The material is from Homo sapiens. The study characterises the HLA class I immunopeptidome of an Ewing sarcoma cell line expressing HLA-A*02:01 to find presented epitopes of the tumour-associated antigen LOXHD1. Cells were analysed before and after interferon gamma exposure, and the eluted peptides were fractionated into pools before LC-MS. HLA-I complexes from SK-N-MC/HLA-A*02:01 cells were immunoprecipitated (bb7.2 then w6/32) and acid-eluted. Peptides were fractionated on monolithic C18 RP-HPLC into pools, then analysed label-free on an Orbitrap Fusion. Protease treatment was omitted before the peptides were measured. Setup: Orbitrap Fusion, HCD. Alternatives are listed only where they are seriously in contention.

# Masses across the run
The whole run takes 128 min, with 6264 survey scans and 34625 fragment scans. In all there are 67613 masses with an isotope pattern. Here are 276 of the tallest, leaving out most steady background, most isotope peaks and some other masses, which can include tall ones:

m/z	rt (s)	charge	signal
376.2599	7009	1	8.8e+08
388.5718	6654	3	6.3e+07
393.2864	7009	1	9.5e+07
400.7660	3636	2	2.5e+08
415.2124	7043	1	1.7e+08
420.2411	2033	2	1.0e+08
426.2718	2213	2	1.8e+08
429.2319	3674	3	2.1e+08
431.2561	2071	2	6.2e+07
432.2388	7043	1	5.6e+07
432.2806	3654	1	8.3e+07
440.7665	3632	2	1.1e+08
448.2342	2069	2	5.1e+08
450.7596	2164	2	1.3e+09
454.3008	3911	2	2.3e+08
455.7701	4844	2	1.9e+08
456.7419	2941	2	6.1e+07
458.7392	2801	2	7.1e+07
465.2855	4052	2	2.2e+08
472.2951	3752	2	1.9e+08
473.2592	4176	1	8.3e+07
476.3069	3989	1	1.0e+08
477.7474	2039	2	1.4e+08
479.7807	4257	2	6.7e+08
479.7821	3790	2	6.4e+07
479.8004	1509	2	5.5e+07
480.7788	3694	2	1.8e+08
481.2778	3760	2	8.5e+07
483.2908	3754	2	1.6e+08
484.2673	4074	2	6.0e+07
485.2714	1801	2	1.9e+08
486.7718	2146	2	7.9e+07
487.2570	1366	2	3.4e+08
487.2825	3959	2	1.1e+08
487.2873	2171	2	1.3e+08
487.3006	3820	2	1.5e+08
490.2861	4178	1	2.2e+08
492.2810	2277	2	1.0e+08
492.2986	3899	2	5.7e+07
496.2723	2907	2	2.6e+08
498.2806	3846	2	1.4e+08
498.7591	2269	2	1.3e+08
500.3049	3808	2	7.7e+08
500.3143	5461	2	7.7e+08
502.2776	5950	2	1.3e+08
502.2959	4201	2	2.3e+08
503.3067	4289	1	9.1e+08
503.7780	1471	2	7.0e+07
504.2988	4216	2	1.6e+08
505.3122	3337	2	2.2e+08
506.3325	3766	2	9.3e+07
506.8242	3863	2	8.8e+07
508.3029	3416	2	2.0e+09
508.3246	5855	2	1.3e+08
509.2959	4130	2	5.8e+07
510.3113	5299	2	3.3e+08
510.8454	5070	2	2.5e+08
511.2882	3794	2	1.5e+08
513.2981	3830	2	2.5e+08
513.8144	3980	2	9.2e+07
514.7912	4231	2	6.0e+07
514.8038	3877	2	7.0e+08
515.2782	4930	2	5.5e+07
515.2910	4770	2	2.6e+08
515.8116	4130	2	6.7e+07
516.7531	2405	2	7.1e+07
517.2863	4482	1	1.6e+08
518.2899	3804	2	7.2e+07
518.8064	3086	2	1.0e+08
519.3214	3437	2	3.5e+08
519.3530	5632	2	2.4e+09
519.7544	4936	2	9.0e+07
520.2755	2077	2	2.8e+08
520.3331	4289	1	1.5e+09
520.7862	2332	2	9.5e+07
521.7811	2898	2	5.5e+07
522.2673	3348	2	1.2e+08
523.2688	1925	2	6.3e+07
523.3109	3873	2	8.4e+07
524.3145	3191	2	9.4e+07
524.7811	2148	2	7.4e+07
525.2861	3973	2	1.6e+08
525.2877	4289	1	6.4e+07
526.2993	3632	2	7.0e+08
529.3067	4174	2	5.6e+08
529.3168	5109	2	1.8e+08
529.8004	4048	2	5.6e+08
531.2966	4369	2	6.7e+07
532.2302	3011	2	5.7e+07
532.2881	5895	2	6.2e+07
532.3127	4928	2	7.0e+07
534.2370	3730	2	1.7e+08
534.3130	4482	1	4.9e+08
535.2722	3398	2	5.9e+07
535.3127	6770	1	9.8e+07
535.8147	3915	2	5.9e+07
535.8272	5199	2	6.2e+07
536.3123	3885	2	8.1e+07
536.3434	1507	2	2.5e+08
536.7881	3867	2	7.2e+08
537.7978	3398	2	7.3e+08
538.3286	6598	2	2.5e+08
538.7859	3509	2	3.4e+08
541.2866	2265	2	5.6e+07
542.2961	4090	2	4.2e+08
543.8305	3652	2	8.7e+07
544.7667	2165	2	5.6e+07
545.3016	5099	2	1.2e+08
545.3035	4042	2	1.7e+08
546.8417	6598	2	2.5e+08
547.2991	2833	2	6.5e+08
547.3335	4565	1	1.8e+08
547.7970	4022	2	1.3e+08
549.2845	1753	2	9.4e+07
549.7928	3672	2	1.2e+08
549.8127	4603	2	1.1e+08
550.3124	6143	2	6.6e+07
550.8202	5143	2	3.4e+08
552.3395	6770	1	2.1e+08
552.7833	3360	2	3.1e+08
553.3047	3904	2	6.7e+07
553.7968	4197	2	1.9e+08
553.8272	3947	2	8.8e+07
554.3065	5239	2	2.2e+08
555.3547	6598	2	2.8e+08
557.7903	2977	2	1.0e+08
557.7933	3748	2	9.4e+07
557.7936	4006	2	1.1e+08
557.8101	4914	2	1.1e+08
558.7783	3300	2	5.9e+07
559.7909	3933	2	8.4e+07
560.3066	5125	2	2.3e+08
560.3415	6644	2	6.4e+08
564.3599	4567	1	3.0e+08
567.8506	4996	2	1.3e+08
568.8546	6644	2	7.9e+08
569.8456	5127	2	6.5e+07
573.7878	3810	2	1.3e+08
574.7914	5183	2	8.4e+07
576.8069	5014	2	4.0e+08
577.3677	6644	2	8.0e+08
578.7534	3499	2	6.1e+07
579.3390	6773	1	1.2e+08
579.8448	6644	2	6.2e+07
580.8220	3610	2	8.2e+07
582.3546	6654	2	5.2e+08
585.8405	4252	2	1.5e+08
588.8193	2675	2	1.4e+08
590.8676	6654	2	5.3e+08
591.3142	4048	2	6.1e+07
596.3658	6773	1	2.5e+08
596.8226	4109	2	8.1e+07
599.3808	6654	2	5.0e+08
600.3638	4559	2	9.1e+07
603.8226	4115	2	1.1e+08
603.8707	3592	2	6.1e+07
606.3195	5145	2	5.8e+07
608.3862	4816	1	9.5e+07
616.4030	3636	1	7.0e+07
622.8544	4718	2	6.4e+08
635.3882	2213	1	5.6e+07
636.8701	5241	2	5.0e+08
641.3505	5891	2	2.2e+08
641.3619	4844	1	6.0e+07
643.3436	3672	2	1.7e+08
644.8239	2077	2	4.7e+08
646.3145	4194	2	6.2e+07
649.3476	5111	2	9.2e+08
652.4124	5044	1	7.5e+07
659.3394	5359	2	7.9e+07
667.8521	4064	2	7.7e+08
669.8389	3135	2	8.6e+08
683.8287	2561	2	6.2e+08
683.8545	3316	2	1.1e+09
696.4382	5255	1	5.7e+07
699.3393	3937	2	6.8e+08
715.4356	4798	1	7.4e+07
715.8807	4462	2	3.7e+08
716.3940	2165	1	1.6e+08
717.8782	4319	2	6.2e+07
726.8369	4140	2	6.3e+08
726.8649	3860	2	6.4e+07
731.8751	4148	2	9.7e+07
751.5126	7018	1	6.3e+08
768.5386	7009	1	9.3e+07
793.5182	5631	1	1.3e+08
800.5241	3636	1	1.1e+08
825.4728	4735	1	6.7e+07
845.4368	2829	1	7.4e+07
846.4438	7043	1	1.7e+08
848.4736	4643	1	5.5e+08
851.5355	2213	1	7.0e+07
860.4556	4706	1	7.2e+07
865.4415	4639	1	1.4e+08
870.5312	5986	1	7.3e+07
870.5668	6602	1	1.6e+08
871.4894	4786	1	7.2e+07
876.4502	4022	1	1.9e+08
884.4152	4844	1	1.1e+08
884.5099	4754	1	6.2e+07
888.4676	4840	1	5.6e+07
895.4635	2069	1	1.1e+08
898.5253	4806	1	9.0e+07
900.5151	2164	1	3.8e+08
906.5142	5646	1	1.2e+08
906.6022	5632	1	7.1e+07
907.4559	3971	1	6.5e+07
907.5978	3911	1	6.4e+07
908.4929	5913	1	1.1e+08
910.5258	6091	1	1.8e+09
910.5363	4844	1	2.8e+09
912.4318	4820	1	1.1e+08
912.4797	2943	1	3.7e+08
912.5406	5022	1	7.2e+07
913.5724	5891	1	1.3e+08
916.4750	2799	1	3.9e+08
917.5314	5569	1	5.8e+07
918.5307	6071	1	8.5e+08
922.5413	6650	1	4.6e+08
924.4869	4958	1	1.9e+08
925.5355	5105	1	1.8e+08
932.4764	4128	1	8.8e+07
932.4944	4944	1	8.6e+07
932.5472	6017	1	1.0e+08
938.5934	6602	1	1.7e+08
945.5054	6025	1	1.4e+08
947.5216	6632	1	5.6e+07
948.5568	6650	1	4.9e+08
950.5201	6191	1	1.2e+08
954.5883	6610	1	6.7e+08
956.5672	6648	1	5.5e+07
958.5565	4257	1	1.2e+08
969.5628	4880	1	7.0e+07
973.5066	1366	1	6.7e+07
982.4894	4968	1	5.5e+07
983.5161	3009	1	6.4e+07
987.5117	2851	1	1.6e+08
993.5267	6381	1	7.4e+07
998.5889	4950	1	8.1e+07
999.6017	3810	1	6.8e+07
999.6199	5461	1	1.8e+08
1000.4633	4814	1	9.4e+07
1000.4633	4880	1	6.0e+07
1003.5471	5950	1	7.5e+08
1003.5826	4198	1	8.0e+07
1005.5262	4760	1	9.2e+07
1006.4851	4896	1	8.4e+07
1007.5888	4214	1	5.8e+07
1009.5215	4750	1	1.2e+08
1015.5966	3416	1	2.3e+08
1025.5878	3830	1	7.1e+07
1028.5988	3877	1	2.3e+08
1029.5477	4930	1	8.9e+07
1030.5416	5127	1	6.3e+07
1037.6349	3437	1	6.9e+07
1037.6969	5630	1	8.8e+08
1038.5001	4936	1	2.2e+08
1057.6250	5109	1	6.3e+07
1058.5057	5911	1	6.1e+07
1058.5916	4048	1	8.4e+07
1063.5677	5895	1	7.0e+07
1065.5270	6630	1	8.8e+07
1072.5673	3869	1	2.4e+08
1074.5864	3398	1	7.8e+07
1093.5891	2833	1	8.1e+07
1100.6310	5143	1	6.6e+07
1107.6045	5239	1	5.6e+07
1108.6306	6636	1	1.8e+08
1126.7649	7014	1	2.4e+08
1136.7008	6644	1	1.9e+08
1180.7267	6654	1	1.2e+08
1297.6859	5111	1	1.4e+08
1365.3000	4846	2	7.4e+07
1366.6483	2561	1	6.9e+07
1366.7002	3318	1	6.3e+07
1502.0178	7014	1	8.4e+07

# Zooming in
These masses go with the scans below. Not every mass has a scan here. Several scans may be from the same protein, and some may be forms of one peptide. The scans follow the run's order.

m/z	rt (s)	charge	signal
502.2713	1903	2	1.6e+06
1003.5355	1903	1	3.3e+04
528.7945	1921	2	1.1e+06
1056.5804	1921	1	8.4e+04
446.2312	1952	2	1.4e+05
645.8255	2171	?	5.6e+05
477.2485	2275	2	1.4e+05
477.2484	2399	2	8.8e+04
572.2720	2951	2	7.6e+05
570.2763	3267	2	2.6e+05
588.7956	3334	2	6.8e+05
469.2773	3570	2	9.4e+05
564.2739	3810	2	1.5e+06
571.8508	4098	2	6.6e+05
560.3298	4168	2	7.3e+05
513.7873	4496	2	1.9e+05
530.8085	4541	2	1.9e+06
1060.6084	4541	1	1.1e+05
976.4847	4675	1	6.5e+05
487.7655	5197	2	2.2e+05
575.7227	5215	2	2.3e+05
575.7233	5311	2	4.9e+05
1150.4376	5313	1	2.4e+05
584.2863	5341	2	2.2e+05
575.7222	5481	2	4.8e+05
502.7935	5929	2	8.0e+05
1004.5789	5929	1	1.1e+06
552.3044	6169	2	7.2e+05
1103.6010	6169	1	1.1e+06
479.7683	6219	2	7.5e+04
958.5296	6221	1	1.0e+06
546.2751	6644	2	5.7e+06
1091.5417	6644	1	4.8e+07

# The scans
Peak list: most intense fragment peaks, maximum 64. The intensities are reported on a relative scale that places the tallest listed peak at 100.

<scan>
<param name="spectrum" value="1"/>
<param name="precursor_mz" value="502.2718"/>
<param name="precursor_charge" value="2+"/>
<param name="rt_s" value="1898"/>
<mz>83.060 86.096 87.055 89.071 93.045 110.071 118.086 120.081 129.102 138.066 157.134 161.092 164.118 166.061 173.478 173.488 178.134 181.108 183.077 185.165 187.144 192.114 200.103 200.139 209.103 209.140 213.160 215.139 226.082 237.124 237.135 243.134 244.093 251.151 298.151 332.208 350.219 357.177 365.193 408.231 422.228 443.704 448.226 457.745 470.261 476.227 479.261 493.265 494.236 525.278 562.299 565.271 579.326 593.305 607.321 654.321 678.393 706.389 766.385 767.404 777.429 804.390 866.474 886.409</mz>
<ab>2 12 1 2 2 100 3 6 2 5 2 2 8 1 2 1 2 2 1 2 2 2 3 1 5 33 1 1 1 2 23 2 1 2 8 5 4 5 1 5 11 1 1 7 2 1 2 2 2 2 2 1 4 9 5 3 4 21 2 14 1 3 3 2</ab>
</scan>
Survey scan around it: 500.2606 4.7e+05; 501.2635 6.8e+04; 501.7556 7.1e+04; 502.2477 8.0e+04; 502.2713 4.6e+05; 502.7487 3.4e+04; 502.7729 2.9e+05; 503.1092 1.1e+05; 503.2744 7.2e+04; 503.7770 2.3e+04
Sequence: HVIENLHAA
Reliability: confident
Peak labels: 161.092 y2 +AA, 298.151 y3 +H, 525.278 y5 +NL, 654.321 y6 +E, 767.404 y7 +I, 866.474 y8 +V, 237.135 b2 +HV, 350.219 b3 +I, 479.261 b4 +E, 593.305 b5 +N, 706.389 b6 +L, 422.228 b7^2 +H, 457.745 b8^2 +A, 332.208 b3-H2O, 209.140 a2, 678.393 a6, 493.265 precursor-H2O^2, 181.108 internal HA-CO, 185.165 internal VI-CO, 209.103 internal HA, 213.160 internal VI, 215.139 internal IE-CO, 226.082 internal EN-H2O, 243.134 internal IE, 244.093 internal EN, 251.151 internal LH, 357.177 internal IEN, 365.193 internal NLH, 470.261 internal IENL, 494.236 internal ENLH, 86.096 Imm-L/I, 87.055 Imm-N, 110.071 Imm-H

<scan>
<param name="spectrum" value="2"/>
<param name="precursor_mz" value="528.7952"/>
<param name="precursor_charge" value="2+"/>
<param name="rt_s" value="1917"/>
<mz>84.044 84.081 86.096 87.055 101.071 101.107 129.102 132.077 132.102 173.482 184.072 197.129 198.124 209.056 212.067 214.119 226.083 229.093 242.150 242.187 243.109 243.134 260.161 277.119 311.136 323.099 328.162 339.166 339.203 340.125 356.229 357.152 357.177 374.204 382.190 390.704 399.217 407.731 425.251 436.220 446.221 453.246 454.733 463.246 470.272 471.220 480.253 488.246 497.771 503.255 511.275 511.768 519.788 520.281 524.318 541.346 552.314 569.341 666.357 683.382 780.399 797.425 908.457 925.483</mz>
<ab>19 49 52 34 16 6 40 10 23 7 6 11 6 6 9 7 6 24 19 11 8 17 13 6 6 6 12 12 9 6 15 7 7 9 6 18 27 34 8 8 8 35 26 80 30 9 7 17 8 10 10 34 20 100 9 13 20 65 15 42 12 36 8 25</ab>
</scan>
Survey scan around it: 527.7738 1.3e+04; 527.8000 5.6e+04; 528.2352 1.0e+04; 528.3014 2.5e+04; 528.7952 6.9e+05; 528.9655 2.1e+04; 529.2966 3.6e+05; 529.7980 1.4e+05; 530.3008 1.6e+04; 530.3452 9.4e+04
Sequence: KLNNVNNQL
Reliability: confident
Peak labels: 132.102 y1 +L, 260.161 y2 +Q, 374.204 y3 +N, 488.246 y4 +N, 242.187 b2 +KL, 356.229 b3 +N, 470.272 b4 +N, 569.341 b5 +V, 683.382 b6 +N, 797.425 b7 +N, 399.217 b7^2, 925.483 b8 +Q, 463.246 b8^2, 242.150 y2-H2O, 243.134 y2-NH3, 357.177 y3-NH3, 471.220 y4-NH3, 339.203 b3-NH3, 453.246 b4-NH3, 552.314 b5-NH3, 666.357 b6-NH3, 780.399 b7-NH3, 390.704 b7-NH3^2, 908.457 b8-NH3, 454.733 b8-NH3^2, 101.107 a1, 541.346 a5, 519.788 precursor-H2O^2, 520.281 precursor-NH3^2, 214.119 internal NV, 229.093 internal NN, 243.109 internal NQ, 328.162 internal NNV, 357.152 internal NNQ, 84.044 Imm-Q-NH3, 84.081 Imm-K-NH3, 86.096 Imm-L/I, 87.055 Imm-N, 101.071 Imm-Q

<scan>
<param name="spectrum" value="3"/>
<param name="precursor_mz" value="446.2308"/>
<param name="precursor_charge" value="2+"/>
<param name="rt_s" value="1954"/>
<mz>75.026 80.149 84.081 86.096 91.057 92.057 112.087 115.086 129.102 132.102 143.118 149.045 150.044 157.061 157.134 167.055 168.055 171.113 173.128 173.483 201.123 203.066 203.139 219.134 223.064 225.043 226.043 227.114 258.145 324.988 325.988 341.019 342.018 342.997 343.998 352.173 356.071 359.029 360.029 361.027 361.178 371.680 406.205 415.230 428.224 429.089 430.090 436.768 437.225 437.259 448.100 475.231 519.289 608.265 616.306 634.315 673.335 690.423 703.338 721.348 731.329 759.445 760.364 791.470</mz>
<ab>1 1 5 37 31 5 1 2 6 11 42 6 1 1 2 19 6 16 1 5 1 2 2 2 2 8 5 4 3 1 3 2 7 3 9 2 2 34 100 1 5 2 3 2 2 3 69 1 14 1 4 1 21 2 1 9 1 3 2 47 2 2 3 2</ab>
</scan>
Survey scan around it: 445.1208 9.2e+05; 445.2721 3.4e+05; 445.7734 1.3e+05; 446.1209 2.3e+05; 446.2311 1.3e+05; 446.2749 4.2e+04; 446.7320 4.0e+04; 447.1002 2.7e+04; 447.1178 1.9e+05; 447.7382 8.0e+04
Sequence: GLSDSRSGL
Reliability: confident
Peak labels: 132.102 y1 +L, 519.289 y5, 634.315 y6 +D, 721.348 y7 +S, 361.178 y7^2, 171.113 b2 +GL, 258.145 b3 +S, 616.306 b6 +DSR, 703.338 b7 +S, 352.173 b7^2, 760.364 b8 +G, 415.230 y4-NH3, 371.680 b8-H2O^2, 143.118 a2, 437.225 precursor-H2O^2, 86.096 Imm-L/I, 112.087 Imm-R-NH3

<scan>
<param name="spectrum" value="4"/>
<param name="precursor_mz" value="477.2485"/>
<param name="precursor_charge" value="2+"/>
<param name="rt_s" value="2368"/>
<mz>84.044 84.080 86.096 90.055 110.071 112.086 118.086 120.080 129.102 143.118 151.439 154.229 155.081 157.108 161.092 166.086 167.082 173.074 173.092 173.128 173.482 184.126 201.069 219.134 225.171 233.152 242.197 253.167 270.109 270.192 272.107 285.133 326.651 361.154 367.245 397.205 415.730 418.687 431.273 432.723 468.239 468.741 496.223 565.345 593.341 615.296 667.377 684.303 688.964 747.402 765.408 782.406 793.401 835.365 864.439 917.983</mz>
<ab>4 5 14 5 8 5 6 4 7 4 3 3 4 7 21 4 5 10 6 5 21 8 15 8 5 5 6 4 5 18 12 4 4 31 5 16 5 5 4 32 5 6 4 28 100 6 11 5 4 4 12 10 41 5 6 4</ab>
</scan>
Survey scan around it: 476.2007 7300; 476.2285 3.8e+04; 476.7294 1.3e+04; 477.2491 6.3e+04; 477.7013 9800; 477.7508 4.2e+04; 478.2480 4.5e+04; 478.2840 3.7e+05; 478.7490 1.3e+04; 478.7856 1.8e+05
Sequence: RLPPEPCAA
Reliability: confident
Peak labels: 90.055 y1 +A, 161.092 y2 +A, 361.154 y4 +PC, 684.303 y7 +PPE, 270.192 b2 +RL, 367.245 b3 +P, 593.341 b5 +PE, 793.401 b7 +PC, 397.205 b7^2, 864.439 b8 +A, 432.723 b8^2, 253.167 b2-NH3, 242.197 a2, 565.345 a5, 765.408 a7, 468.239 precursor-H2O^2, 173.074 internal PC-CO, 201.069 internal PC, 272.107 internal PCA, 84.044 Imm-E-H2O, 86.096 Imm-L/I, 112.086 Imm-R-NH3, 468.741 precursor-H2O^2 M+1

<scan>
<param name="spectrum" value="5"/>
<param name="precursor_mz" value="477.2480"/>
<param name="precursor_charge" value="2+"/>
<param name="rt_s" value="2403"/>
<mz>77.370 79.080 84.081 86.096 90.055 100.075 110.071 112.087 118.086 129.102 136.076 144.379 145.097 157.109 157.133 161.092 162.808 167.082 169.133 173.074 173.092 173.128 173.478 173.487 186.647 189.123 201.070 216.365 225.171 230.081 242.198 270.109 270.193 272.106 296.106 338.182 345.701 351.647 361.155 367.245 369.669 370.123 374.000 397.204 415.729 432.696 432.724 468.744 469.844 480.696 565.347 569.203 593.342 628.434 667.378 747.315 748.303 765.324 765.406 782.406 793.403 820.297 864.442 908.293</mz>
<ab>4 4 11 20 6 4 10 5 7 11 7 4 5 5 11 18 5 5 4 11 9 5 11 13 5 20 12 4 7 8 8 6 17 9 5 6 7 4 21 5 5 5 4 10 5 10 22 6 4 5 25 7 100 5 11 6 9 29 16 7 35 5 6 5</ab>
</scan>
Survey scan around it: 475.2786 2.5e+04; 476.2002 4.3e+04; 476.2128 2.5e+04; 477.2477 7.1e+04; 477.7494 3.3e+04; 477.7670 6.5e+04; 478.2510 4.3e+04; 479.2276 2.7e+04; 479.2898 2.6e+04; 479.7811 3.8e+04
Same precursor as scan 4. Recurring here: that scan's b5, b7, b7^2, b8, b8^2, y1, y2 and y4.
Sequence: RLPPEPCAA
Reliability: confident
Peak labels: 90.055 y1 +A, 161.092 y2 +A, 361.155 y4 +PC, 270.193 b2 +RL, 367.245 b3 +P, 593.342 b5 +PE, 345.701 b6^2 +P, 793.403 b7 +C, 397.204 b7^2, 864.442 b8 +A, 432.724 b8^2, 242.198 a2, 565.347 a5, 765.406 a7, 173.074 internal PC-CO, 201.070 internal PC, 272.106 internal PCA, 86.096 Imm-L/I, 112.087 Imm-R-NH3

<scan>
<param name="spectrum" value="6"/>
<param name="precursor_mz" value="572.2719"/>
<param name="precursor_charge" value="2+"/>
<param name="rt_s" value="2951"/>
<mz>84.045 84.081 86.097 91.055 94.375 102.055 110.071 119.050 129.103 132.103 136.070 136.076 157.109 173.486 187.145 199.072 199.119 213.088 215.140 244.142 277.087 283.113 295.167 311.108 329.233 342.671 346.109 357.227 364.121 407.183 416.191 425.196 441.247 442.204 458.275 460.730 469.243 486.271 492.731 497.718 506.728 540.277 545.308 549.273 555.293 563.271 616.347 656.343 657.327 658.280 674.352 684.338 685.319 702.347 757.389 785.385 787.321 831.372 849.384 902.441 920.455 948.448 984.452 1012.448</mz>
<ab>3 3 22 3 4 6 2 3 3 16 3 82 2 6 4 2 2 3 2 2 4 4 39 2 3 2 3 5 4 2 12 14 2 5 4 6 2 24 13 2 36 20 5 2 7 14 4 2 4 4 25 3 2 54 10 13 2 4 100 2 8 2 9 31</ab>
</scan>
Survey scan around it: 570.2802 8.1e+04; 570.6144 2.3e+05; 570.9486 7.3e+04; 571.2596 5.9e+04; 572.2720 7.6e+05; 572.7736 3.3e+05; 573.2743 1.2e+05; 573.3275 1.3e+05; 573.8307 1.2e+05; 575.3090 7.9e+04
Sequence: RSLESEM(+15.99)YL
Reliability: confident
Peak labels: 132.103 y1 +L, 295.167 y2 +Y, 442.204 y3 +M(+15.99), 658.280 y5 +SE, 787.321 y6 +E, 244.142 b2 +RS, 357.227 b3 +L, 486.271 b4 +E, 702.347 b6 +SE, 849.384 b7 +M(+15.99), 425.196 b7^2, 1012.448 b8 +Y, 506.728 b8^2, 469.243 b4-NH3, 555.293 b5-H2O, 684.338 b6-H2O, 685.319 b6-NH3, 342.671 b6-H2O^2, 785.385 b7-CH4SO, 831.372 b7-H2O, 416.191 b7-H2O^2, 948.448 b8-CH4SO, 497.718 b8-H2O^2, 329.233 a3, 458.275 a4, 674.352 a6, 984.452 a8, 540.277 precursor-CH4SO^2, 563.271 precursor-H2O^2, 277.087 internal EM(+15.99), 283.113 internal M(+15.99)Y-CO, 311.108 internal M(+15.99)Y, 346.109 internal SEM(+15.99)-H2O, 364.121 internal SEM(+15.99), 84.045 Imm-E-H2O, 86.097 Imm-L/I, 102.055 Imm-E, 136.076 Imm-Y

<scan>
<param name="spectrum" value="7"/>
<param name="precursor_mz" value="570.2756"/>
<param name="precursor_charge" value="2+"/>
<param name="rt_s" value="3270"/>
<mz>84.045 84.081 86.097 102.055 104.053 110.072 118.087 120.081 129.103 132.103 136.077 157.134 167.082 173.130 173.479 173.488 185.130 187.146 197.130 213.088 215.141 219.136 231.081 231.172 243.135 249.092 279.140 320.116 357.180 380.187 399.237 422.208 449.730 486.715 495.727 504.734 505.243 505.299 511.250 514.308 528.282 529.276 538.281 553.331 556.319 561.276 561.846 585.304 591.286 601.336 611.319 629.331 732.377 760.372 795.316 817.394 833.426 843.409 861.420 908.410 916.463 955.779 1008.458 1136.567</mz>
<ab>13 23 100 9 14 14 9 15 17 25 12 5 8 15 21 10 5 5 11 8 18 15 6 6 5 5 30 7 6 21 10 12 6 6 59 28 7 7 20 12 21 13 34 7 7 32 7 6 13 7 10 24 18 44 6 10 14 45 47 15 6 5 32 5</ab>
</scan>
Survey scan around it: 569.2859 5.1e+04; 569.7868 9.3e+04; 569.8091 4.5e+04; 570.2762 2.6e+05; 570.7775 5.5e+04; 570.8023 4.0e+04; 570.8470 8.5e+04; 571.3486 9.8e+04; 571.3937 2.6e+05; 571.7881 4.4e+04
Sequence: RLEETMTM(+15.99)L
Reliability: confident
Peak labels: 132.103 y1 +L, 279.140 y2 +M(+15.99), 380.187 y3 +T, 399.237 b3 +RLE, 528.282 b4 +E, 629.331 b5 +T, 760.372 b6 +M, 861.420 b7 +T, 1008.458 b8 +M(+15.99), 504.734 b8^2, 215.141 y2-CH4SO, 511.250 b4-NH3, 611.319 b5-H2O, 843.409 b7-H2O, 422.208 b7-H2O^2, 495.727 b8-H2O^2, 601.336 a5, 732.377 a6, 833.426 a7, 538.281 precursor-CH4SO^2, 561.276 precursor-H2O^2, 231.081 internal TM(+15.99)-H2O, 243.135 internal LE, 249.092 internal TM(+15.99), 84.045 Imm-E-H2O, 86.097 Imm-L/I, 102.055 Imm-E, 104.053 Imm-M

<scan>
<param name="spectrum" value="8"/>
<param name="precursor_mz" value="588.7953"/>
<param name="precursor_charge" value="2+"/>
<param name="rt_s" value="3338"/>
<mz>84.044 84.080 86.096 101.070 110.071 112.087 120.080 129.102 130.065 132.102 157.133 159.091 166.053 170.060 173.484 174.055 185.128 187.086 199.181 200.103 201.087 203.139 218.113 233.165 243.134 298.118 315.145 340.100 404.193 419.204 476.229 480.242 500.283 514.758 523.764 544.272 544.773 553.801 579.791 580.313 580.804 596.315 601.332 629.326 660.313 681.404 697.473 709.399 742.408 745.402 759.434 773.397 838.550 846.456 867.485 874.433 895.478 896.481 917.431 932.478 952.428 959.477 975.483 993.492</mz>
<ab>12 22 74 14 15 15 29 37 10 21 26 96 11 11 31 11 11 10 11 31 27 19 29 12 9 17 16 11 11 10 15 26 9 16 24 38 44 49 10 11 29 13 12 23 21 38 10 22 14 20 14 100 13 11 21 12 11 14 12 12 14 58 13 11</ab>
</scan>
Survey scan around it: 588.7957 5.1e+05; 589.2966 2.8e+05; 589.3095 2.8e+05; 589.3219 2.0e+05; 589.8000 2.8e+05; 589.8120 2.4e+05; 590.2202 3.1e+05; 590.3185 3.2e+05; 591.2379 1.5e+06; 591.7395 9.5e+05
Sequence: no peptide assigned

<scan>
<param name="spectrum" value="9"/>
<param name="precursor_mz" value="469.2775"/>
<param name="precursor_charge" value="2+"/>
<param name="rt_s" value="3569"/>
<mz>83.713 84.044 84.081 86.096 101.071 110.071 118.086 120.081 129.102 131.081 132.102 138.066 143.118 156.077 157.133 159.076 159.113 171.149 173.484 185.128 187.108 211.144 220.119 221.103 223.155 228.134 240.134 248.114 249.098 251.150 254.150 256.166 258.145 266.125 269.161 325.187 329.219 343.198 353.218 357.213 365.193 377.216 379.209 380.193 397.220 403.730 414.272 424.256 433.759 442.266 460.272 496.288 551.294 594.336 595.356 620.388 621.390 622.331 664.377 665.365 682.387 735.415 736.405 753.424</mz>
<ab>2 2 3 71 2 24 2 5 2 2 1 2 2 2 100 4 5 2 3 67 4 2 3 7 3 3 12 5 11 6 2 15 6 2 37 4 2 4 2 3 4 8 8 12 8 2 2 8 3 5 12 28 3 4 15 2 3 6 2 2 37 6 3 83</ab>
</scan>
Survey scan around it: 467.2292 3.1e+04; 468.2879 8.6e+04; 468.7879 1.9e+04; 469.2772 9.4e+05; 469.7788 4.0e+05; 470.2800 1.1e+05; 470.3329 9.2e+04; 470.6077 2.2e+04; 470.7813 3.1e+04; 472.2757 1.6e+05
Sequence: ALASVVQHL
Reliability: confident
Peak labels: 132.102 y1 +L, 269.161 y2 +H, 397.220 y3 +Q, 496.288 y4 +V, 595.356 y5 +V, 682.387 y6 +S, 753.424 y7 +A, 377.216 y7^2, 433.759 y8^2 +L, 185.128 b2 +AL, 256.166 b3 +A, 343.198 b4 +S, 442.266 b5 +V, 403.730 b8^2 +VQH, 251.150 y2-H2O, 379.209 y3-H2O, 380.193 y3-NH3, 240.134 y4-NH3^2, 664.377 y6-H2O, 665.365 y6-NH3, 735.415 y7-H2O, 736.405 y7-NH3, 325.187 b4-H2O, 424.256 b5-H2O, 157.133 a2, 414.272 a5, 460.272 precursor-H2O^2, 131.081 internal AS-CO, 159.076 internal AS, 159.113 internal SV-CO, 187.108 internal SV, 228.134 internal VQ, 258.145 internal ASV, 266.125 internal QH, 357.213 internal ASVV, 365.193 internal VQH, 84.044 Imm-Q-NH3, 86.096 Imm-L/I, 101.071 Imm-Q, 110.071 Imm-H

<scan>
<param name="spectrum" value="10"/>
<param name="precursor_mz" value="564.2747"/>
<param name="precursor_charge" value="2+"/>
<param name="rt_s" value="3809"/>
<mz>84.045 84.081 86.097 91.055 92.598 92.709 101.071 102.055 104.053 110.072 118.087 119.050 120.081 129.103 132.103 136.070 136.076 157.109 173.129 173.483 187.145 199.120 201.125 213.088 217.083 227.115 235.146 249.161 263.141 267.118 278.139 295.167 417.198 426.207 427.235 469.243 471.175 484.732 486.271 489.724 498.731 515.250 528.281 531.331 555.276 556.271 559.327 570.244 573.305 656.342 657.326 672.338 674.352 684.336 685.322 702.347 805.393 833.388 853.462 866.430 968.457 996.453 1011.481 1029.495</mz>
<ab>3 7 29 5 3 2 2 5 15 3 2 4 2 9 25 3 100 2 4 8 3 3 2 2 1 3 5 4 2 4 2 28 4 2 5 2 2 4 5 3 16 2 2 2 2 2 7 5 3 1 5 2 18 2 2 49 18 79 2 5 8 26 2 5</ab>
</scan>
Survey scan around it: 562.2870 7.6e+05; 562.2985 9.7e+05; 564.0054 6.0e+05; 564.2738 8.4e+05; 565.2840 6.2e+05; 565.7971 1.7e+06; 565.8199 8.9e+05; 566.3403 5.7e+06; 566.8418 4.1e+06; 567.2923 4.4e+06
Relative to scan 6, this peptide measures about 15.99 Da lighter. The peaks in common include scan 6's b4, b6, y1 and y2. Moved by the same mass, divided by the ion's charge: that scan's b7 to 833.388, b7^2 to 417.198, b8 to 996.453, b8^2 to 498.731, y3 to 426.207.
Sequence: RSLESEMYL
Reliability: confident
Peak labels: 132.103 y1 +L, 295.167 y2 +Y, 426.207 y3 +M, 486.271 b4, 573.305 b5 +S, 702.347 b6 +E, 833.388 b7 +M, 417.198 b7^2, 996.453 b8 +Y, 498.731 b8^2, 227.115 b2-NH3, 469.243 b4-NH3, 684.336 b6-H2O, 685.322 b6-NH3, 489.724 b8-H2O^2, 674.352 a6, 805.393 a7, 968.457 a8, 555.276 precursor-H2O^2, 173.129 internal SL-CO, 201.125 internal SL, 217.083 internal ES, 84.045 Imm-E-H2O, 86.097 Imm-L/I, 102.055 Imm-E, 104.053 Imm-M, 136.076 Imm-Y

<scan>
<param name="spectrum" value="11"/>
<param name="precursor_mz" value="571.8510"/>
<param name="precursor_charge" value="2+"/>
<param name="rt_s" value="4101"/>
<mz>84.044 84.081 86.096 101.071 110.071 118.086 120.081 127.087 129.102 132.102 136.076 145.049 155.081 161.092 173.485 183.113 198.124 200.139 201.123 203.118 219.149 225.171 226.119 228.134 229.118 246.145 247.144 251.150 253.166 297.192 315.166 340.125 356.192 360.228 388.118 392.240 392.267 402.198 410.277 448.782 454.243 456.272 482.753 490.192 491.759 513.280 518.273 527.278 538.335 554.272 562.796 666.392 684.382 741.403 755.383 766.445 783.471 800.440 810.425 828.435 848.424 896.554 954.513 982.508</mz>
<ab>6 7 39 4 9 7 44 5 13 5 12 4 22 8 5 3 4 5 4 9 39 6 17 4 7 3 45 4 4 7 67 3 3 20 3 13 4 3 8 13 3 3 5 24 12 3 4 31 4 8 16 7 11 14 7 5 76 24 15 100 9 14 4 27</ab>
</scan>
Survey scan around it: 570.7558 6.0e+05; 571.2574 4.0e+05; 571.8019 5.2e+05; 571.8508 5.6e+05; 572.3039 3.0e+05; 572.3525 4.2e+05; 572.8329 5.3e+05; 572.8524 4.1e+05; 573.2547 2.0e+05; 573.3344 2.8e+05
Sequence: FVIPAKIQQV
Reliability: probable
Peak labels: 118.086 y1 +V, 246.145 y2 +Q, 783.471 y7, 392.240 y7^2, 896.554 y8 +I, 448.782 y8^2, 247.144 b2 +FV, 360.228 b3 +I, 228.134 y2-H2O, 229.118 y2-NH3, 356.192 y3-H2O, 766.445 y7-NH3, 219.149 a2, 297.192 internal PAK, 410.277 internal IPAK, 538.335 internal PAKIQ, 666.392 internal PAKIQQ, 84.044 Imm-Q-NH3, 84.081 Imm-K-NH3, 86.096 Imm-L/I, 101.071 Imm-Q, 120.081 Imm-F

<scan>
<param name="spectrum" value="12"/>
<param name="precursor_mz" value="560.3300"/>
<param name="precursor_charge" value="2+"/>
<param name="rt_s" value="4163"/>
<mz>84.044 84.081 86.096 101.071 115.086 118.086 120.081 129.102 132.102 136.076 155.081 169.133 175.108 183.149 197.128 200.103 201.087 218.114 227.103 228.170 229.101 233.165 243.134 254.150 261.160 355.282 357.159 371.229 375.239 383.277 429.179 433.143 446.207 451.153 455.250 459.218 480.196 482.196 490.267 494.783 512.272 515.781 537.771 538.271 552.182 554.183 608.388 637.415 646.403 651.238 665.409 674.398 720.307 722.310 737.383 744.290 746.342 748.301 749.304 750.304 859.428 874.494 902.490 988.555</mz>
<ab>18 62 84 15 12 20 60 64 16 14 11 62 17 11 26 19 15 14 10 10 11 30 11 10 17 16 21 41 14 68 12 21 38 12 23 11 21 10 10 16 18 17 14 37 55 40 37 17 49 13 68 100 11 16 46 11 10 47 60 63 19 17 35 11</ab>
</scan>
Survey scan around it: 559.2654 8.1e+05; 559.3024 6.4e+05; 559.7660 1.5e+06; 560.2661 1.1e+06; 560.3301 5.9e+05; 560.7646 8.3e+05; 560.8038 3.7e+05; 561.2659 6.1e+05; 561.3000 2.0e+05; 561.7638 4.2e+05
Sequence: RLLPQGPPEL
Reliability: probable
Peak labels: 132.102 y1 +L, 455.250 y4 +PPE, 512.272 y5 +G, 737.383 y7 +PQ, 383.277 b3 +RLL, 608.388 b5 +PQ, 665.409 b6 +G, 988.555 b9 +PPE, 494.783 b9^2, 243.134 y2-H2O, 355.282 a3, 637.415 a6, 84.044 Imm-E-H2O, 86.096 Imm-L/I, 101.071 Imm-Q

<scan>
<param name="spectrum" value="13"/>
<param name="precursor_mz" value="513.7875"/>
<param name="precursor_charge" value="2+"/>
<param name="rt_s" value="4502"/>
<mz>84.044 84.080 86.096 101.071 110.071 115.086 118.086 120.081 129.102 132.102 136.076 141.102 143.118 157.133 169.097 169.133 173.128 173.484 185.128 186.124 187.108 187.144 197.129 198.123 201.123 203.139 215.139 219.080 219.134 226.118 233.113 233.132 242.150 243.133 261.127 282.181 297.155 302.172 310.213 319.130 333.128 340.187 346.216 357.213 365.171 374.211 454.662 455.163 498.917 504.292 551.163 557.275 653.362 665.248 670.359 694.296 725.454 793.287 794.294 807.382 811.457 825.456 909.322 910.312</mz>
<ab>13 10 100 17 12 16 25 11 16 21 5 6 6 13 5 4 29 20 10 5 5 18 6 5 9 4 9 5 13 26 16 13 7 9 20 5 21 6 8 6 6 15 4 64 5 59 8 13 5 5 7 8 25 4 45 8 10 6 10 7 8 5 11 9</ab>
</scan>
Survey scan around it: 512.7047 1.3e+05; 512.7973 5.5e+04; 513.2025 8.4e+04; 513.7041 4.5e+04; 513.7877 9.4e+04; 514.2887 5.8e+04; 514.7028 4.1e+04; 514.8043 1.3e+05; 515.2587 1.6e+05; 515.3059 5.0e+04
Sequence: M(+15.99)LIPAQPQL
Reliability: likely
Peak labels: 132.102 y1 +L, 357.213 y3 +PQ, 653.362 y6 +PAQ, 261.127 b2 +M(+15.99)L, 374.211 b3 +I, 670.359 b6 +PAQ, 242.150 y2-H2O, 243.133 y2-NH3, 340.187 y3-NH3, 197.129 b2-CH4SO, 310.213 b3-CH4SO, 233.132 a2, 346.216 a3, 141.102 internal PA-CO, 169.097 internal PA, 198.123 internal QP-CO, 226.118 internal QP, 282.181 internal IPA, 297.155 internal PAQ, 84.044 Imm-Q-NH3, 86.096 Imm-L/I, 101.071 Imm-Q

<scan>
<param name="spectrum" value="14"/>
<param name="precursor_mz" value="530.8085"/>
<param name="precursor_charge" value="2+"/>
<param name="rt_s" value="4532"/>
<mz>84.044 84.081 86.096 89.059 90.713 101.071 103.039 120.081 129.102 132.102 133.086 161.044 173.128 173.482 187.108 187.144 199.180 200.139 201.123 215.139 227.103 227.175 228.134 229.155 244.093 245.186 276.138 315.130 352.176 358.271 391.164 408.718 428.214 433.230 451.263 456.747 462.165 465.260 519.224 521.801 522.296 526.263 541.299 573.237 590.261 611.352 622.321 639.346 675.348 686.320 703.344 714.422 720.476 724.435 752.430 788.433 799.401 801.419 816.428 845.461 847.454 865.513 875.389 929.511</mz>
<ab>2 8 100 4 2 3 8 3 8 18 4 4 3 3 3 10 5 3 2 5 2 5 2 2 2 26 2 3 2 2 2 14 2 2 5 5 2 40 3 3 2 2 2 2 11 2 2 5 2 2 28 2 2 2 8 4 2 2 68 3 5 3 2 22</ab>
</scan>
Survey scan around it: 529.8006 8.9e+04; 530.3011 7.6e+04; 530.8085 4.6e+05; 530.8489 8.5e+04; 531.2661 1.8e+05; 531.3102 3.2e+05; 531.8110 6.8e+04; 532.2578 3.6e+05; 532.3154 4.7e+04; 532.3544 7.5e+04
Sequence: KM(+15.99)DQALLLI
Reliability: confident
Peak labels: 132.102 y1 +I, 245.186 y2 +L, 358.271 y3 +L, 276.138 b2 +KM(+15.99), 391.164 b3 +D, 519.224 b4 +Q, 590.261 b5 +A, 703.344 b6 +L, 352.176 b6^2, 816.428 b7 +L, 408.718 b7^2, 929.511 b8 +L, 465.260 b8^2, 227.175 y2-H2O, 526.263 b5-CH4SO, 573.237 b5-NH3, 639.346 b6-CH4SO, 686.320 b6-NH3, 752.430 b7-CH4SO, 799.401 b7-NH3, 865.513 b8-CH4SO, 456.747 b8-NH3^2, 675.348 a6, 788.433 a7, 521.801 precursor-H2O^2, 522.296 precursor-NH3^2, 244.093 internal DQ, 315.130 internal DQA, 428.214 internal DQAL, 462.165 internal M(+15.99)DQA, 84.044 Imm-Q-NH3, 84.081 Imm-K-NH3, 86.096 Imm-L/I, 101.071 Imm-Q

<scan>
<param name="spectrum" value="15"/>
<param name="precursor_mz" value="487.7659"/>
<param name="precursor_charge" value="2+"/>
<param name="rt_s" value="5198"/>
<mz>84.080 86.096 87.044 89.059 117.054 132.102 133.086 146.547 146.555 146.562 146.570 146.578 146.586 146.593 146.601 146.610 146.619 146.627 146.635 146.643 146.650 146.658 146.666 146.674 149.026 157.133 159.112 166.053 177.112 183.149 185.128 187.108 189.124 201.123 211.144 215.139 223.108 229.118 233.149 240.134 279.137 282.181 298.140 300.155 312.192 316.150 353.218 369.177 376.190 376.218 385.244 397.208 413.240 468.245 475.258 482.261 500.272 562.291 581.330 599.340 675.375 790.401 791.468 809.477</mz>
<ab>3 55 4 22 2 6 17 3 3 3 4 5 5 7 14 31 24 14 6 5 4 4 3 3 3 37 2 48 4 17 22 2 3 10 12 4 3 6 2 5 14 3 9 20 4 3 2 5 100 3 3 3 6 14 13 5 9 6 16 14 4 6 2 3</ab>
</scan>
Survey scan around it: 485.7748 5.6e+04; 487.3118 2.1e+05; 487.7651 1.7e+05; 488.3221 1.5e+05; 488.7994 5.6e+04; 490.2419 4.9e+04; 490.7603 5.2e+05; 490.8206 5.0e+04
Sequence: ALDLSVPLM(+15.99)
Reliability: confident
Peak labels: 166.053 y1 +M(+15.99), 279.137 y2 +L, 376.190 y3 +P, 475.258 y4 +V, 562.291 y5 +S, 675.375 y6 +L, 790.401 y7 +D, 185.128 b2 +AL, 300.155 b3 +D, 413.240 b4 +L, 500.272 b5 +S, 599.340 b6 +V, 809.477 b8 +PL, 215.139 y2-CH4SO, 312.192 y3-CH4SO, 482.261 b5-H2O, 581.330 b6-H2O, 791.468 b8-H2O, 157.133 a2, 385.244 a4, 159.112 internal SV-CO, 183.149 internal PL-CO, 187.108 internal SV, 201.123 internal LS, 211.144 internal PL, 229.118 internal LD, 298.140 internal DLS-H2O, 316.150 internal DLS, 86.096 Imm-L/I

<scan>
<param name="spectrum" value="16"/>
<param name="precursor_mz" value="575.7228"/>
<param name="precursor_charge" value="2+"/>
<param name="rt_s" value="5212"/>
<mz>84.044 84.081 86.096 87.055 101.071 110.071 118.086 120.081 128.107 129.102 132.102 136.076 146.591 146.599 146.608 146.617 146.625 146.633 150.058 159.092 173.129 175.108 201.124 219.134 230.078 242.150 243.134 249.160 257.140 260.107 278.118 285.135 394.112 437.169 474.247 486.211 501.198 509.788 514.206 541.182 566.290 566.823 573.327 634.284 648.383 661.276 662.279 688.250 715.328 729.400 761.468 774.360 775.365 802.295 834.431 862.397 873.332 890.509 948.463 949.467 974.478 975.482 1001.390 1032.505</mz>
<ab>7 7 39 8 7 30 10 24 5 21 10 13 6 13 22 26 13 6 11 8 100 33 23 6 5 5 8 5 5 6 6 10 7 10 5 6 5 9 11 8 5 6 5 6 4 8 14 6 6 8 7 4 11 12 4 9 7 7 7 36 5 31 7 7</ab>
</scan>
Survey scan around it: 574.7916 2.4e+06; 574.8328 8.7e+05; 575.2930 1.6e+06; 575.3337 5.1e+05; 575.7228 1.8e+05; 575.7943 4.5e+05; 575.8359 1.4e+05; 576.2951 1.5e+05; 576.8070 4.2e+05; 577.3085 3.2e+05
Sequence: M(+15.99)MDFFNAQM
Reliability: possible
Could also be: MM(+15.99)DFFNAQM [possible]
Peak labels for the first candidate: 150.058 y1 +M, 278.118 y2 +Q, 394.112 b3 +M(+15.99)MD, 541.182 b4 +F, 688.250 b5 +F, 802.295 b6 +N, 873.332 b7 +A, 1001.390 b8 +Q, 260.107 y2-H2O, 84.044 Imm-Q-NH3, 87.055 Imm-N, 101.071 Imm-Q, 120.081 Imm-F

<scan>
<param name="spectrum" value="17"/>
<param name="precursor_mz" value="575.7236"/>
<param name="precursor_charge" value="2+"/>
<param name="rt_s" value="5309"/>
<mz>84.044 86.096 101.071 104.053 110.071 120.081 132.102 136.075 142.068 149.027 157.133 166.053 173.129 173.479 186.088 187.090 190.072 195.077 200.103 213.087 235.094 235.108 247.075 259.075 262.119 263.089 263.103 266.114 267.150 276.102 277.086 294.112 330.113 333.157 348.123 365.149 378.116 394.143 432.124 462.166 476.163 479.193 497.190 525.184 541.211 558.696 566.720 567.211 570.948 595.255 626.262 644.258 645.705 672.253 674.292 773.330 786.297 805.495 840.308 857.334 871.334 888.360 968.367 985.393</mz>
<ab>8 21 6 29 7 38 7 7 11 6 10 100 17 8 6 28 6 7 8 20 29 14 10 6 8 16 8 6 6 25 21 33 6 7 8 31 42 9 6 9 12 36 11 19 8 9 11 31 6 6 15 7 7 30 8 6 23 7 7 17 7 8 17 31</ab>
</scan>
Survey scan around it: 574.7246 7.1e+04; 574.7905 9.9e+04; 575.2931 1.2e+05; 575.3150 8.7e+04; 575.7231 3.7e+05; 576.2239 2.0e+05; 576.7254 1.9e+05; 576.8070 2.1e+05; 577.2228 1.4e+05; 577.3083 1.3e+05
Sequence: MMDFFNAQM(+15.99)
Reliability: confident
Peak labels: 166.053 y1 +M(+15.99), 294.112 y2 +Q, 365.149 y3 +A, 479.193 y4 +N, 626.262 y5 +F, 773.330 y6 +F, 888.360 y7 +D, 263.089 b2 +MM, 378.116 b3 +D, 525.184 b4 +F, 672.253 b5 +F, 786.297 b6 +N, 857.334 b7 +A, 985.393 b8 +Q, 276.102 y2-H2O, 277.086 y2-NH3, 348.123 y3-NH3, 462.166 y4-NH3, 871.334 y7-NH3, 840.308 b7-NH3, 968.367 b8-NH3, 235.094 a2, 497.190 a4, 644.258 a5, 566.720 precursor-H2O^2, 567.211 precursor-NH3^2, 186.088 internal NA, 200.103 internal AQ, 235.108 internal DF-CO, 247.075 internal MD, 262.119 internal FN, 263.103 internal DF, 333.157 internal FNA, 394.143 internal MDF, 541.211 internal MDFF, 84.044 Imm-Q-NH3, 101.071 Imm-Q, 104.053 Imm-M, 120.081 Imm-F

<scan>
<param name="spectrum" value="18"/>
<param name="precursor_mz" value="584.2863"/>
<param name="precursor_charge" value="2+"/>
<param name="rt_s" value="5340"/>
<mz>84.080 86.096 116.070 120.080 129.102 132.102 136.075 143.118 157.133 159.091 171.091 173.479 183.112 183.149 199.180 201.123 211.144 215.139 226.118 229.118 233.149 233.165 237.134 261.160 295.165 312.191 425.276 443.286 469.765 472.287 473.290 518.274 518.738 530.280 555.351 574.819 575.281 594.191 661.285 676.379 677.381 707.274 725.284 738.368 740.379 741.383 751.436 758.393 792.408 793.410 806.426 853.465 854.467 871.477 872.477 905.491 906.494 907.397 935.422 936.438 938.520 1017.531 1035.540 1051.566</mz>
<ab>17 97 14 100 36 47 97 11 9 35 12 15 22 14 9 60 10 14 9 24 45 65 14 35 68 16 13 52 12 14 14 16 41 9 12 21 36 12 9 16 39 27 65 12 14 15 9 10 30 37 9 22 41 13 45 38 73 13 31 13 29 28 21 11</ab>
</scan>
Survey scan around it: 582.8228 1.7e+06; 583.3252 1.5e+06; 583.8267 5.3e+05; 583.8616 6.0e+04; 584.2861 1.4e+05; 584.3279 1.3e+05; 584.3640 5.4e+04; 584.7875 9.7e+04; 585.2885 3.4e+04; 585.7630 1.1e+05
Sequence: unassigned

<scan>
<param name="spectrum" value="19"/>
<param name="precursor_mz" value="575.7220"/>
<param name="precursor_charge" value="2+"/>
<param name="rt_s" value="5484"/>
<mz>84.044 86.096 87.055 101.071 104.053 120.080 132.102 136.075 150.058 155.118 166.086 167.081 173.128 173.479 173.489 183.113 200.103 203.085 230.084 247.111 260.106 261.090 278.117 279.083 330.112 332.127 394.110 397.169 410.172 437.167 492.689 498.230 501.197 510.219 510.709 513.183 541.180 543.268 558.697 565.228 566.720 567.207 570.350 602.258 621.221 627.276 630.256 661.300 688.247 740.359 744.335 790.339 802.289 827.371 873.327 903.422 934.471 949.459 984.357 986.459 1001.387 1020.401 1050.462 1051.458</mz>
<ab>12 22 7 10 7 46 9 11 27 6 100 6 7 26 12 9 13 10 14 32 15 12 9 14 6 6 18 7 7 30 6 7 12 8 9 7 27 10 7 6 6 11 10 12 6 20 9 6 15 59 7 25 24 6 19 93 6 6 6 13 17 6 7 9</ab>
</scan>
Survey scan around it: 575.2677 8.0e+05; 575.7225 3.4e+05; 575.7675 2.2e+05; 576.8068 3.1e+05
Sequence: M(+15.99)MDFFNAQM
Reliability: likely
Could also be: MM(+15.99)DFFNAQM [unlikely]
Peak labels for the first candidate: 150.058 y1 +M, 278.117 y2 +Q, 279.083 b2 +M(+15.99)M, 394.110 b3 +D, 541.180 b4 +F, 688.247 b5 +F, 802.289 b6 +N, 873.327 b7 +A, 1001.387 b8 +Q, 260.106 y2-H2O, 261.090 y2-NH3, 332.127 y3-NH3, 330.112 b3-CH4SO, 984.357 b8-NH3, 513.183 a4, 566.720 precursor-H2O^2, 567.207 precursor-NH3^2, 410.172 internal DFF, 84.044 Imm-Q-NH3, 87.055 Imm-N, 101.071 Imm-Q, 104.053 Imm-M, 120.080 Imm-F

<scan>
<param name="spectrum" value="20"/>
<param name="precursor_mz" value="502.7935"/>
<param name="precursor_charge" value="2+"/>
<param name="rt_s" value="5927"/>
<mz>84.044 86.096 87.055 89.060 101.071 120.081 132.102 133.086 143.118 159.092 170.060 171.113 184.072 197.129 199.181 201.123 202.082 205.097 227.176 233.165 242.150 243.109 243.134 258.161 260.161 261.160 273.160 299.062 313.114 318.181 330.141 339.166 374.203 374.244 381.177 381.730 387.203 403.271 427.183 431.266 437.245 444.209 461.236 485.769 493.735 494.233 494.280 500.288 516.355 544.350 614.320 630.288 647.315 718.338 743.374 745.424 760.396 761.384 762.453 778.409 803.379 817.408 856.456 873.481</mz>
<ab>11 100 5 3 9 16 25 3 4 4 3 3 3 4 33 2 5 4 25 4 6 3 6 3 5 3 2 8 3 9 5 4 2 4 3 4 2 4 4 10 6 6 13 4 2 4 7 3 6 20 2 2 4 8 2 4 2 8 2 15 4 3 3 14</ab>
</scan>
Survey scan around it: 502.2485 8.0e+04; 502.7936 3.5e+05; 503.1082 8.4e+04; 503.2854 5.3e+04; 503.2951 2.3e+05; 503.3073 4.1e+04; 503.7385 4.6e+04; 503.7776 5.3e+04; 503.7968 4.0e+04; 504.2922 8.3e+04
Sequence: ILFGLSNQL
Reliability: confident
Peak labels: 132.102 y1 +L, 260.161 y2 +Q, 374.203 y3 +N, 461.236 y4 +S, 778.409 y7 +FGL, 227.176 b2 +IL, 374.244 b3 +F, 431.266 b4 +G, 544.350 b5 +L, 745.424 b7 +SN, 873.481 b8 +Q, 242.150 y2-H2O, 243.134 y2-NH3, 444.209 y4-NH3, 614.320 y6-NH3, 760.396 y7-H2O, 761.384 y7-NH3, 856.456 b8-NH3, 199.181 a2, 403.271 a4, 516.355 a5, 494.280 precursor-NH3^2, 143.118 internal GL-CO, 171.113 internal GL, 184.072 internal SN-H2O, 201.123 internal LS, 202.082 internal SN, 205.097 internal FG, 233.165 internal LF-CO, 243.109 internal NQ, 261.160 internal LF, 318.181 internal LFG, 330.141 internal SNQ, 84.044 Imm-Q-NH3, 86.096 Imm-L/I, 87.055 Imm-N, 101.071 Imm-Q, 120.081 Imm-F

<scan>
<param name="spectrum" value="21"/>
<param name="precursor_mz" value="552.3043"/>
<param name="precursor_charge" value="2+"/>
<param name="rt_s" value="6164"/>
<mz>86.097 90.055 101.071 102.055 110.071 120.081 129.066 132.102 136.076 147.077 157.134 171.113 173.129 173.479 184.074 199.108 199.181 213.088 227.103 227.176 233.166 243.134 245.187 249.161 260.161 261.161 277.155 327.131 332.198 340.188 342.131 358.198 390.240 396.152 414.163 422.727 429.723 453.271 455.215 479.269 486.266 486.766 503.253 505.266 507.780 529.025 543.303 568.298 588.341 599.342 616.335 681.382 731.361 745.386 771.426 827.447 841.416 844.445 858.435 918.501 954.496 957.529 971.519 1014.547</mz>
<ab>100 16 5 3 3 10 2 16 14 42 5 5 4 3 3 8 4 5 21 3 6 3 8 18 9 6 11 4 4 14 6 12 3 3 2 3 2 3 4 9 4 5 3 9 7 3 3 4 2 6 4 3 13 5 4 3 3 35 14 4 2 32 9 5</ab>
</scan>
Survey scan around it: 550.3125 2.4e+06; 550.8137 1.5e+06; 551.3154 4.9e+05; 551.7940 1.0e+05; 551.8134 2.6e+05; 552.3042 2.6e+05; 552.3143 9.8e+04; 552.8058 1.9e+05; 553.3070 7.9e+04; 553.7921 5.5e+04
Sequence: YILDPELLGA
Reliability: confident
Peak labels: 90.055 y1 +A, 147.077 y2 +G, 260.161 y3 +L, 599.342 y6 +PEL, 827.447 y8 +LD, 277.155 b2 +YI, 390.240 b3 +L, 505.266 b4 +D, 731.361 b6 +PE, 844.445 b7 +L, 957.529 b8 +L, 1014.547 b9 +G, 129.066 y2-H2O, 249.161 a2, 543.303 precursor-H2O^2, 171.113 internal LG, 199.108 internal PE-CO, 199.181 internal IL-CO, 213.088 internal DP, 227.103 internal PE, 227.176 internal IL, 243.134 internal EL, 340.188 internal PEL, 342.131 internal DPE, 453.271 internal PELL, 455.215 internal LDPE, 86.097 Imm-L/I, 102.055 Imm-E, 136.076 Imm-Y

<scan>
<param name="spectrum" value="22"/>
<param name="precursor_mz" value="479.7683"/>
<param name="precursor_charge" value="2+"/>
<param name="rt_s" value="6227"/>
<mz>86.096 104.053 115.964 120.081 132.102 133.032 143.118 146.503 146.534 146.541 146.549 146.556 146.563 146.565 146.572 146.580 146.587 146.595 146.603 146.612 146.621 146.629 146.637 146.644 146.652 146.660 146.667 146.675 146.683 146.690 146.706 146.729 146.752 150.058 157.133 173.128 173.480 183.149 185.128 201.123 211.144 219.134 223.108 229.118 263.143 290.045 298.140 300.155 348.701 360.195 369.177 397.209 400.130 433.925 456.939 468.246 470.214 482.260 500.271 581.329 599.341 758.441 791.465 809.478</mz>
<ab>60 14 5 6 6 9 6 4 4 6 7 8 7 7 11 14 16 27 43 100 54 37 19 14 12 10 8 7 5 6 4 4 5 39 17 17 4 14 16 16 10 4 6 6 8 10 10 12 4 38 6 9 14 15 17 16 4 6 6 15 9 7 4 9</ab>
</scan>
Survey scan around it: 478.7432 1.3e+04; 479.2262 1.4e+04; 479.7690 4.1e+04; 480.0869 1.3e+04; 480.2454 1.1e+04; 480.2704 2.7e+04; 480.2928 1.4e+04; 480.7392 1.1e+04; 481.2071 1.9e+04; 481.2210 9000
Compared with scan 15, this peptide measures about 16.00 Da lighter. The peaks in common include that scan's b2, b3, b5, b6 and b8. Shifted by that mass: that scan's y1 to 150.058, y2 to 263.143, y3 to 360.195.
Sequence: ALDLSVPLM
Reliability: confident
Peak labels: 150.058 y1 +M, 263.143 y2 +L, 360.195 y3 +P, 185.128 b2 +AL, 300.155 b3 +D, 500.271 b5 +LS, 599.341 b6 +V, 809.478 b8 +PL, 482.260 b5-H2O, 581.329 b6-H2O, 791.465 b8-H2O, 157.133 a2, 86.096 Imm-L/I, 104.053 Imm-M

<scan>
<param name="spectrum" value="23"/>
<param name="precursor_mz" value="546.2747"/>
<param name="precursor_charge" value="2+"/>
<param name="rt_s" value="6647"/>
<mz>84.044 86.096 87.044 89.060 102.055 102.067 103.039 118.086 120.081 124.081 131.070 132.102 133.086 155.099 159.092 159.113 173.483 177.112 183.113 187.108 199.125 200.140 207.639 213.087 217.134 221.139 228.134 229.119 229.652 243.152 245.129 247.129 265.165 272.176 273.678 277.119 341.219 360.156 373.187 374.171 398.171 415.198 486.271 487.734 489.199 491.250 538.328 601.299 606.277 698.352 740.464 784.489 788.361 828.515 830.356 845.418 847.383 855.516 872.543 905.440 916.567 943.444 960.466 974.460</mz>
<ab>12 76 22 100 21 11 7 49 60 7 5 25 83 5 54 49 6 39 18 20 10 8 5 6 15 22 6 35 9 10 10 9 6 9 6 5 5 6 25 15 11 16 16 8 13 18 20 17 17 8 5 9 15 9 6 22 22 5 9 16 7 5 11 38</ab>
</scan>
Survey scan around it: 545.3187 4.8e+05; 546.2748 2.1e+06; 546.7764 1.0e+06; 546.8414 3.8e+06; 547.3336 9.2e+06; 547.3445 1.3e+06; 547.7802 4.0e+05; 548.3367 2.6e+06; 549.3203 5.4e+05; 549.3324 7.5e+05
Sequence: SVWIDPFEV
Reliability: confident
Peak labels: 118.086 y1 +V, 247.129 y2 +E, 491.250 y4 +PF, 606.277 y5 +D, 905.440 y7 +WI, 187.108 b2 +SV, 373.187 b3 +W, 486.271 b4 +I, 601.299 b5 +D, 698.352 b6 +P, 845.418 b7 +F, 974.460 b8 +E, 229.119 y2-H2O, 159.113 a2, 213.087 internal DP, 217.134 internal PF-CO, 245.129 internal PF, 277.119 internal FE, 360.156 internal DPF, 374.171 internal PFE, 415.198 internal WID, 489.199 internal DPFE, 84.044 Imm-E-H2O, 86.096 Imm-L/I, 102.055 Imm-E, 120.081 Imm-F, 159.092 Imm-W

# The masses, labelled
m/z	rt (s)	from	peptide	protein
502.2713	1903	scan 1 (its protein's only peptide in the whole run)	HVIENLHAA	UQCRC2 (rests on one peptide)
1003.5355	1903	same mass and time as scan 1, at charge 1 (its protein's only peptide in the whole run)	HVIENLHAA	UQCRC2 (rests on one peptide)
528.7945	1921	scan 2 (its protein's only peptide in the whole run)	KLNNVNNQL	ZNF292 (rests on one peptide)
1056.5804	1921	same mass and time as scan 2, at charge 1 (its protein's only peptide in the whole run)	KLNNVNNQL	ZNF292 (rests on one peptide)
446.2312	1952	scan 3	GLSDSRSGL	DYNC2H1
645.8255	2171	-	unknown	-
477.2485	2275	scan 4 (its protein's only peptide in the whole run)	RLPPEPCAA	ADRB3 (rests on one peptide)
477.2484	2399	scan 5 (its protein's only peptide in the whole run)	RLPPEPCAA	ADRB3 (rests on one peptide)
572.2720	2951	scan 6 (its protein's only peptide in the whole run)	RSLESEM(+15.99)YL	OFD1 (rests on one peptide)
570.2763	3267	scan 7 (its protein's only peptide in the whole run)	RLEETMTM(+15.99)L	GXYLT1 (rests on one peptide)
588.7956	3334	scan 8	unknown	-
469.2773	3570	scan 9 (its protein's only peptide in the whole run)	ALASVVQHL	USP35 (rests on one peptide)
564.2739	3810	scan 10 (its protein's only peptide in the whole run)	RSLESEMYL	OFD1 (rests on one peptide)
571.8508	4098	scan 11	FVIPAKIQQV	DYNC2H1
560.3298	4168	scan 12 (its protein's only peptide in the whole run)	RLLPQGPPEL	KRBA1 (rests on one peptide)
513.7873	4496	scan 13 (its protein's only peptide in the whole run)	M(+15.99)LIPAQPQL (uncertain)	AKAP8, if the peptide is right (rests on one peptide)
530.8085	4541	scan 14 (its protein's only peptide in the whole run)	KM(+15.99)DQALLLI	HGSNAT (rests on one peptide)
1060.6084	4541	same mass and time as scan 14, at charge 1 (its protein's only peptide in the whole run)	KM(+15.99)DQALLLI	HGSNAT (rests on one peptide)
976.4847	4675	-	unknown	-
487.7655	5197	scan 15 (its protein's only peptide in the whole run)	ALDLSVPLM(+15.99)	FKBP8 (rests on one peptide)
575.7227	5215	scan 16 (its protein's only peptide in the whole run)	M(+15.99)MDFFNAQM (site uncertain)	U2AF2 (rests on one peptide)
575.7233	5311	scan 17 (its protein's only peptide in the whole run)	MMDFFNAQM(+15.99)	U2AF2 (rests on one peptide)
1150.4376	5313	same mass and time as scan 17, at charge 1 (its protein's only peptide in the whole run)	MMDFFNAQM(+15.99)	U2AF2 (rests on one peptide)
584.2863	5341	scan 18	unknown	-
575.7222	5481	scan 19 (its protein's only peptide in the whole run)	M(+15.99)MDFFNAQM (site uncertain)	U2AF2 (rests on one peptide)
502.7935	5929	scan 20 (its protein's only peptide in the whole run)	ILFGLSNQL	MCOLN1 (rests on one peptide)
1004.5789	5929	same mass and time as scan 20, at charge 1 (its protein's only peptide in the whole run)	ILFGLSNQL	MCOLN1 (rests on one peptide)
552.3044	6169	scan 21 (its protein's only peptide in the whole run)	YILDPELLGA	DGKZ (rests on one peptide)
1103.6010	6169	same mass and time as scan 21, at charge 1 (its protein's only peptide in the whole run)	YILDPELLGA	DGKZ (rests on one peptide)
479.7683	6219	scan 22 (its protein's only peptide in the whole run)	ALDLSVPLM	FKBP8 (rests on one peptide)
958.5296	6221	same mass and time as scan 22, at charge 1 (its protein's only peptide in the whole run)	ALDLSVPLM	FKBP8 (rests on one peptide)
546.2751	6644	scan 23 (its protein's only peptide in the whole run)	SVWIDPFEV	TOB2 (or a close relative) (rests on one peptide)
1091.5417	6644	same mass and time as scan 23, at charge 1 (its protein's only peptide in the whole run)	SVWIDPFEV	TOB2 (or a close relative) (rests on one peptide)

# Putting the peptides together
- Scans 3 and 11: 2 peptides of Cytoplasmic dynein 2 heavy chain 1 (DYNC2H1, Q8NCM8). These scans cover residues 545-553 and 594-603 of its 4307 residues.